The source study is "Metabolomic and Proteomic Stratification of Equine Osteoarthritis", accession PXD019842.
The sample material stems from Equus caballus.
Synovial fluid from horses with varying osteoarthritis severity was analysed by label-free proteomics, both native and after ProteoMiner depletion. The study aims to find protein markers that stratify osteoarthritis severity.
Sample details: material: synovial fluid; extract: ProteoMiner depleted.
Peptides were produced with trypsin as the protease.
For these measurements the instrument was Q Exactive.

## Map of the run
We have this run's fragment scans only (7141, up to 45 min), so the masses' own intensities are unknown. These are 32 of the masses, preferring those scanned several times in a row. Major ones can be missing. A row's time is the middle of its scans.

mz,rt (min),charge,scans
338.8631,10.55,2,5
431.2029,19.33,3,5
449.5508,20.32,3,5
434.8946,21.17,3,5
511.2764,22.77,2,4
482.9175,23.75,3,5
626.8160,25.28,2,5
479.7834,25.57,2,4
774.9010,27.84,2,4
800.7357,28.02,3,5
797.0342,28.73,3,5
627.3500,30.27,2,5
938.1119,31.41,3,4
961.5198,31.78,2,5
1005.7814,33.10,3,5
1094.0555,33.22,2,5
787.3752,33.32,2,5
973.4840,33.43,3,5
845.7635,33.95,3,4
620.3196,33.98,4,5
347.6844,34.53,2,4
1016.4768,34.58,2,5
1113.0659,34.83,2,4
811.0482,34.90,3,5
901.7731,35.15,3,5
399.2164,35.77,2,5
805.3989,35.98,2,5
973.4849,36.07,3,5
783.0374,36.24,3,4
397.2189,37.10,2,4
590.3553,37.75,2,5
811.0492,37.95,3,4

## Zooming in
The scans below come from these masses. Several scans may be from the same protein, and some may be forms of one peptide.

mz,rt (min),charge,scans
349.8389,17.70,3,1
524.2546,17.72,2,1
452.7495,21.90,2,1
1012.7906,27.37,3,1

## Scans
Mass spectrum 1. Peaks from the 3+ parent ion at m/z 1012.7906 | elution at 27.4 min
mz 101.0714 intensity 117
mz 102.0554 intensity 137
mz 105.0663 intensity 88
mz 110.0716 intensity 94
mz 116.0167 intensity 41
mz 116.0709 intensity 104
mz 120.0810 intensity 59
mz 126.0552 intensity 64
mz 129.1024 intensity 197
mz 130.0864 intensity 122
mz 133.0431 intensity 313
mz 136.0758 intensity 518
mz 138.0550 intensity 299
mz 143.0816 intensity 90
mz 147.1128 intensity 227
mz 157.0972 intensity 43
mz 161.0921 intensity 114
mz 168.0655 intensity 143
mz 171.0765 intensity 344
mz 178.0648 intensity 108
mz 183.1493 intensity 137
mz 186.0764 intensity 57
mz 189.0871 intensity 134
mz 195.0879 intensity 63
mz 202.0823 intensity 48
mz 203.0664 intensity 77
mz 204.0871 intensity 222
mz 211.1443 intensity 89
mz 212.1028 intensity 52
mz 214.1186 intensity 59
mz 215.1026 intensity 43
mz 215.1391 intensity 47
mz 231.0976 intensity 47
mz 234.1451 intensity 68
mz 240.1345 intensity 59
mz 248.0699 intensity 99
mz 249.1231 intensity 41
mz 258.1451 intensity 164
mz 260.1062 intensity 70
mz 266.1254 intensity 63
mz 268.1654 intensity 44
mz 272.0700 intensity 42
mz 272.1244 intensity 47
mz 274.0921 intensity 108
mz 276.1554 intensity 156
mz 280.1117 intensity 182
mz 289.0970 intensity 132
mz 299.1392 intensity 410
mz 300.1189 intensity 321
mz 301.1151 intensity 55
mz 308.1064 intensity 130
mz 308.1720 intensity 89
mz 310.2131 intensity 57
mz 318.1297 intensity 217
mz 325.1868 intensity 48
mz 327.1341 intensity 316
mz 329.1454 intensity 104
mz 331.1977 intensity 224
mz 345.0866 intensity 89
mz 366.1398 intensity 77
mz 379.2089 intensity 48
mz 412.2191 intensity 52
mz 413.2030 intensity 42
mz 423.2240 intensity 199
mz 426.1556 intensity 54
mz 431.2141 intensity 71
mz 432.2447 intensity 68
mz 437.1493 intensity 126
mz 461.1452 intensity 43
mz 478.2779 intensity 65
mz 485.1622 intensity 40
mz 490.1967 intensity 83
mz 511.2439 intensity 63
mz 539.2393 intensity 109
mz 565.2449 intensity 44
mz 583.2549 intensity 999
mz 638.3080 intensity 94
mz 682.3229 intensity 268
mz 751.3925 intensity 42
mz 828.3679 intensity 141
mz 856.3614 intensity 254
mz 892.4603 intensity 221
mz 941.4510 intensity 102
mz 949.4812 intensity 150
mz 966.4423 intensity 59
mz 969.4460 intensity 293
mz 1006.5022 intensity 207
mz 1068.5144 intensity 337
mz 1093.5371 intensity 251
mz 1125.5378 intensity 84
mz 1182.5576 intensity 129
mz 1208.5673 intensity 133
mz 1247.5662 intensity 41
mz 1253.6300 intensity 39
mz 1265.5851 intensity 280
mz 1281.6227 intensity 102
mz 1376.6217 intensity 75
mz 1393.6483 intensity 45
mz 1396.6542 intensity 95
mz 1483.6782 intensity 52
Marked peaks: y1 at 147.1128; y2 at 276.1554; y3 at 423.2240; y4 at 583.2549; y5 at 682.3229; y7 at 892.4603; y8 at 949.4812; y9 at 1006.5022; y10 at 1093.5371; y11 at 1208.5673; y12 at 1265.5851; y13 at 1393.6483; b2 at 189.0871; b3 at 318.1297; b4 at 431.2141; b8 at 856.3614; b9 at 969.4460; b10 at 1068.5144; b11 at 1125.5378; b12 at 1182.5576; b13 at 1281.6227; b14 at 1396.6542; b15 at 1483.6782; y1-H2O at 129.1024; y1-NH3 at 130.0864; y2-H2O at 258.1451; y4-H2O at 565.2449; y12-H2O at 1247.5662; y13-NH3 at 1376.6217; b2-H2O at 171.0765; b3-H2O at 300.1189; b4-H2O at 413.2030; a2 at 161.0921; a8 at 828.3679; a9 at 941.4510; a13 at 1253.6300; VG internal at 157.0972; PL-CO internal at 183.1493; GH internal at 195.0879; SGG internal at 202.0823; DS internal at 203.0664; PL internal at 211.1443; GGP internal at 212.1028; VGG internal at 214.1186; VD internal at 215.1026; TE internal at 231.0976; SC(+57.02) internal at 248.0699; VC(+57.02) internal at 260.1062; AGH internal at 266.1254; GPL internal at 268.1654; GVD internal at 272.1244; C(+57.02)F-CO internal at 280.1117; C(+57.02)Q internal at 289.0970; QGD internal at 301.1151; C(+57.02)F internal at 308.1064; GHL internal at 308.1720; PLV internal at 310.2131; GGPL internal at 325.1868; GGVD internal at 329.1454; AGHL internal at 379.2089; C(+57.02)AGH internal at 426.1556; C(+57.02)FE internal at 437.1493; C(+57.02)QGD internal at 461.1452; immonium Q at 101.0714; immonium E at 102.0554; immonium H at 110.0716; immonium F at 120.0810; immonium C(cam) at 133.0431
Likeliest peptide: STELC(+57.02)AGHLVGGVDSC(+57.02)QGDSGGPLVC(+57.02)FEK (almost certain)
From: Plasminogen (PLG, A0A9L0SQ87)

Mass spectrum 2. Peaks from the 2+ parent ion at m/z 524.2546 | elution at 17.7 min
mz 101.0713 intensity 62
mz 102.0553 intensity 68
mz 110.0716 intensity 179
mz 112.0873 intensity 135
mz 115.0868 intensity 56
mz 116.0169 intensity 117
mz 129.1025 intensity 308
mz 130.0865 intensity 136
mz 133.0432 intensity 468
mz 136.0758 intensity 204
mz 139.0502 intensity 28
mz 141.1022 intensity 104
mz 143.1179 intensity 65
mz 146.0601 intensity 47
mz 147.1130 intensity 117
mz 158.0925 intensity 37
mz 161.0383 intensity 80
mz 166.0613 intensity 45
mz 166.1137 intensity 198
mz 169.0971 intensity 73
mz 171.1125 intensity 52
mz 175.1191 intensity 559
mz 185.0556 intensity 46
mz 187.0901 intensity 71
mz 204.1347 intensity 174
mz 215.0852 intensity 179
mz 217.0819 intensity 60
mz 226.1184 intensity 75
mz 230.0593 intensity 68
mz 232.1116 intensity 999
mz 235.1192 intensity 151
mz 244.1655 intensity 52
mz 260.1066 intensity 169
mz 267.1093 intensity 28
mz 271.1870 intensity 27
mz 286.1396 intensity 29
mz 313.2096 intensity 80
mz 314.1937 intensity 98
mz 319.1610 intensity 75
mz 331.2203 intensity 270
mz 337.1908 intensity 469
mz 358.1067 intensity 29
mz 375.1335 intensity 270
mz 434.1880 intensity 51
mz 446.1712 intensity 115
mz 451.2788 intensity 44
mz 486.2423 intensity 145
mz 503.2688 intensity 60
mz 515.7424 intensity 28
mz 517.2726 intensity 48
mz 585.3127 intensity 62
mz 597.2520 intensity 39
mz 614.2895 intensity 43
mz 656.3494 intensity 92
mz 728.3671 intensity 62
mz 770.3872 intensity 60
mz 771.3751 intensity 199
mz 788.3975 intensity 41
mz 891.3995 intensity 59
Marked peaks: y1 at 175.1191; y2 at 331.2203; y4 at 503.2688; y6++ at 337.1908; y7 at 788.3975; b2 at 260.1066; b3 at 375.1335; b4 at 446.1712; y1-NH3 at 158.0925; y2-H2O at 313.2096; y2-NH3 at 314.1937; y4-NH3 at 486.2423; y5-NH3 at 585.3127; y6-NH3 at 656.3494; y7-H2O at 770.3872; y7-NH3 at 771.3751; a1 at 133.0432; a2 at 232.1116; precursor-NH3++ at 515.7424; AV-CO internal at 143.1179; AV internal at 171.1125; VDA internal at 286.1396; immonium R-NH3 at 112.0873
Likeliest peptide: C(+57.02)VDAVGDRR (almost certain)
From: Complement component C9 (C9, P48770)

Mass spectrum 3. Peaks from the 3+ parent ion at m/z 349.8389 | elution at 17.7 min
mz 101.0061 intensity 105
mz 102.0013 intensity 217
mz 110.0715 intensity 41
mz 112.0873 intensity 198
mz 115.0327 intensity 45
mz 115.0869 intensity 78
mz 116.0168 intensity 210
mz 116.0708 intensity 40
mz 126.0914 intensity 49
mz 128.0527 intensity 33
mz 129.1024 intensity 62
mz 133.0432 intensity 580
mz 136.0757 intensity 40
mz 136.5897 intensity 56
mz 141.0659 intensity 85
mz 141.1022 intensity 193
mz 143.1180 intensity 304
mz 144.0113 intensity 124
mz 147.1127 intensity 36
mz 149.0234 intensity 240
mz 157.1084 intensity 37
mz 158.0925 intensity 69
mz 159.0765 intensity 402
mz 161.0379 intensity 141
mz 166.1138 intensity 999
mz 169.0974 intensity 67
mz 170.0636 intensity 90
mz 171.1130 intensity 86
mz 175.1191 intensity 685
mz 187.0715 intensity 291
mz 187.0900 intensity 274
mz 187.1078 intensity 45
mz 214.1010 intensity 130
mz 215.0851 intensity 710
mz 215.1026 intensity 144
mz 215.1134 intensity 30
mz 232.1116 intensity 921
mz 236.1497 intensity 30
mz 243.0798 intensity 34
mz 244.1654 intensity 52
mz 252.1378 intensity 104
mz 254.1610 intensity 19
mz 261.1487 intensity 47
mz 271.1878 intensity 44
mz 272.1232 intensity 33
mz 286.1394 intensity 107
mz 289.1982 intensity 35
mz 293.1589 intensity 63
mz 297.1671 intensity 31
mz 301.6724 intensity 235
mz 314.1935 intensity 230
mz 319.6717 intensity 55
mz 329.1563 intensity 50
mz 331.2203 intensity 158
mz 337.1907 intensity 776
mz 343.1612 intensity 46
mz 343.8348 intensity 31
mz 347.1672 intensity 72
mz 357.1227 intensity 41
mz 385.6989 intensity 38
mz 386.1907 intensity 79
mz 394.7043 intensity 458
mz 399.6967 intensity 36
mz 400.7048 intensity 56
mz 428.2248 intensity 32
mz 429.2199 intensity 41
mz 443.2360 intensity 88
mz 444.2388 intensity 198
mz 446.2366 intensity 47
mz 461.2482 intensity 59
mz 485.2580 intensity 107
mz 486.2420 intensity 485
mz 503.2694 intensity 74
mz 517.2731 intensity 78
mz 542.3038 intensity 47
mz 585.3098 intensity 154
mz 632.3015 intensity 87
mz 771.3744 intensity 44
Same neutral mass as scan 2, at another charge and at about the same time. The peaks in common include scan 2's y1, y2, y4 and y6++.
Marked peaks: y1 at 175.1191; y2 at 331.2203; y2++ at 166.1138; y4 at 503.2694; y4++ at 252.1378; y5++ at 301.6724; y6++ at 337.1907; y7++ at 394.7043; y8++ at 444.2388; y1-H2O at 157.1084; y1-NH3 at 158.0925; y2-NH3 at 314.1935; y3-NH3 at 429.2199; y3-NH3++ at 215.1134; y4-H2O at 485.2580; y4-NH3 at 486.2420; y5-NH3 at 585.3098; y5-NH3++ at 293.1589; y7-NH3 at 771.3744; y7-H2O++ at 385.6989; y7-NH3++ at 386.1907; b3-H2O at 357.1227; a1 at 133.0432; a2 at 232.1116; precursor-H2O+++ at 343.8348; AV-CO internal at 143.1180; DA-CO internal at 159.0765; AV internal at 171.1130; DA internal at 187.0715; VD-CO internal at 187.1078; VD internal at 215.1026; VGD internal at 272.1232; VDA internal at 286.1394; GDR internal at 329.1563; DAVG internal at 343.1612; VGDR internal at 428.2248; immonium R-NH3 at 112.0873
Likeliest peptide: C(+57.02)VDAVGDRR (almost certain)
From: Complement component C9 (C9, P48770)

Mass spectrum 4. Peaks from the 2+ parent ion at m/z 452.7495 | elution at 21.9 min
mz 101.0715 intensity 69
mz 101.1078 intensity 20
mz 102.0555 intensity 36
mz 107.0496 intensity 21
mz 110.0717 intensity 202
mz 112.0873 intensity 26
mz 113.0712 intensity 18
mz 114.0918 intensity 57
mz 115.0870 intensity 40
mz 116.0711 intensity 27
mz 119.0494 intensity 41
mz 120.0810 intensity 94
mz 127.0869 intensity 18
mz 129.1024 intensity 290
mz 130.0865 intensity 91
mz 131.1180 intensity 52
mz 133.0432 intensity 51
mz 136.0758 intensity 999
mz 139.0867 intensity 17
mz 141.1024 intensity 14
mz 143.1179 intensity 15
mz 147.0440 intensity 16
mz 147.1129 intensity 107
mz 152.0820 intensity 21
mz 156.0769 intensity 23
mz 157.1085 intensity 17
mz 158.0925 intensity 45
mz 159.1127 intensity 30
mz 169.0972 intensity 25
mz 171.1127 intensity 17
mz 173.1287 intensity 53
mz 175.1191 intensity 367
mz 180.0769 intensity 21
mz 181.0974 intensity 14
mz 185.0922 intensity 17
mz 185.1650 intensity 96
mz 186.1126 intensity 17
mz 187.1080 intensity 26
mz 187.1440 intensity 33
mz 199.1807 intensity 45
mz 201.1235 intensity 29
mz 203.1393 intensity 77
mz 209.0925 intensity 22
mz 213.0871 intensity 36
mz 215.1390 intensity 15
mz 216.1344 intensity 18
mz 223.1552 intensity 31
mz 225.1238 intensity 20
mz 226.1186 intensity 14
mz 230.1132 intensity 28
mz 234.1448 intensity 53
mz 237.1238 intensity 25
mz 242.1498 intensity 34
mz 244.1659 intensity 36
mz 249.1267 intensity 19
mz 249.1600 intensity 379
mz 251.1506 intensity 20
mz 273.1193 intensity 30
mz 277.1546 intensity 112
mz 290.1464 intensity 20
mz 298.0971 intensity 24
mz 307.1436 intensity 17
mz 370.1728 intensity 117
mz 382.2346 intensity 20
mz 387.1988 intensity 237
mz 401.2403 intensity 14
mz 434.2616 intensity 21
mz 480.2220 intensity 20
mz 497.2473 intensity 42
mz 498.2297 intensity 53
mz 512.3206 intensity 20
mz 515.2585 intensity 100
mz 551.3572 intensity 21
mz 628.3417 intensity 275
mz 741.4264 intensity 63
Marked peaks: y1 at 175.1191; y2 at 290.1464; y3 at 387.1988; y4 at 515.2585; y5 at 628.3417; y6 at 741.4264; b2 at 277.1546; y1-H2O at 157.1085; y1-NH3 at 158.0925; y2-NH3 at 273.1193; y3-NH3 at 370.1728; y4-H2O at 497.2473; y4-NH3 at 498.2297; y4-H2O++ at 249.1267; a2 at 249.1600; PD-CO internal at 185.0922; PD internal at 213.0871; QP internal at 226.1186; IQ internal at 242.1498; immonium Q at 101.0715; immonium R-NH3 at 112.0873; immonium Y at 136.0758
Likeliest peptide: YLIQPDR (almost certain)
From: Fibrinogen beta chain (FGB, F6PH38)

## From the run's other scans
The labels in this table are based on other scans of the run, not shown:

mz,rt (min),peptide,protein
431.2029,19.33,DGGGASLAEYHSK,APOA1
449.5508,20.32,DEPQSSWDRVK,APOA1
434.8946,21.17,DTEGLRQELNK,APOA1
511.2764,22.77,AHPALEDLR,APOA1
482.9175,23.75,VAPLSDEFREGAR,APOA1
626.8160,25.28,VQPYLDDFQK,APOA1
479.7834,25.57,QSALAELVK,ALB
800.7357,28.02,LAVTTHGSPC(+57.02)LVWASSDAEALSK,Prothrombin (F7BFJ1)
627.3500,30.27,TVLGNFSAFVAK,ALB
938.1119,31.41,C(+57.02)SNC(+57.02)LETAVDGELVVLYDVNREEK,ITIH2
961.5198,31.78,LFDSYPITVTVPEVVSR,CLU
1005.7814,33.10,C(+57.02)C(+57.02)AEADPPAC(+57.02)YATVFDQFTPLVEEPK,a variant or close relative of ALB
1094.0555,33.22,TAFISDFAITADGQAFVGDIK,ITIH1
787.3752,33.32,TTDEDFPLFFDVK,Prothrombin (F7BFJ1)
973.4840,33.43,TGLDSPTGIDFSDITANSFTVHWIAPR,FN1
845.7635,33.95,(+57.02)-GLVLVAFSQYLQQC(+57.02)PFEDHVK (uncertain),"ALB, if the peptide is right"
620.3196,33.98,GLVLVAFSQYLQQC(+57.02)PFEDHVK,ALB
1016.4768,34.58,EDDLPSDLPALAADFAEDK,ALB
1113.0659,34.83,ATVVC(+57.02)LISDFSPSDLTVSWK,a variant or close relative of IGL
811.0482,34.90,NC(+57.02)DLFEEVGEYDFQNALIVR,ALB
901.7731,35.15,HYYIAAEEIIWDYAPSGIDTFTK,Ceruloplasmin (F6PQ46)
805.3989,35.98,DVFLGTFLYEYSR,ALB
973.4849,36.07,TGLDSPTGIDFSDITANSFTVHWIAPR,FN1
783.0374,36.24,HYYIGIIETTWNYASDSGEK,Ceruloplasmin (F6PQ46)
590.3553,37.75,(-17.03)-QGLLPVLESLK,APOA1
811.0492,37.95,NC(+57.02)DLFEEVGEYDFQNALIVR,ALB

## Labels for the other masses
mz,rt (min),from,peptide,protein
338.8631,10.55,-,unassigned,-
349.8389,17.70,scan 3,C(+57.02)VDAVGDRR,C9
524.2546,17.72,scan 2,C(+57.02)VDAVGDRR,C9
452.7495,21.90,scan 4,YLIQPDR,FGB
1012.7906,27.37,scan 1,STELC(+57.02)AGHLVGGVDSC(+57.02)QGDSGGPLVC(+57.02)FEK,PLG
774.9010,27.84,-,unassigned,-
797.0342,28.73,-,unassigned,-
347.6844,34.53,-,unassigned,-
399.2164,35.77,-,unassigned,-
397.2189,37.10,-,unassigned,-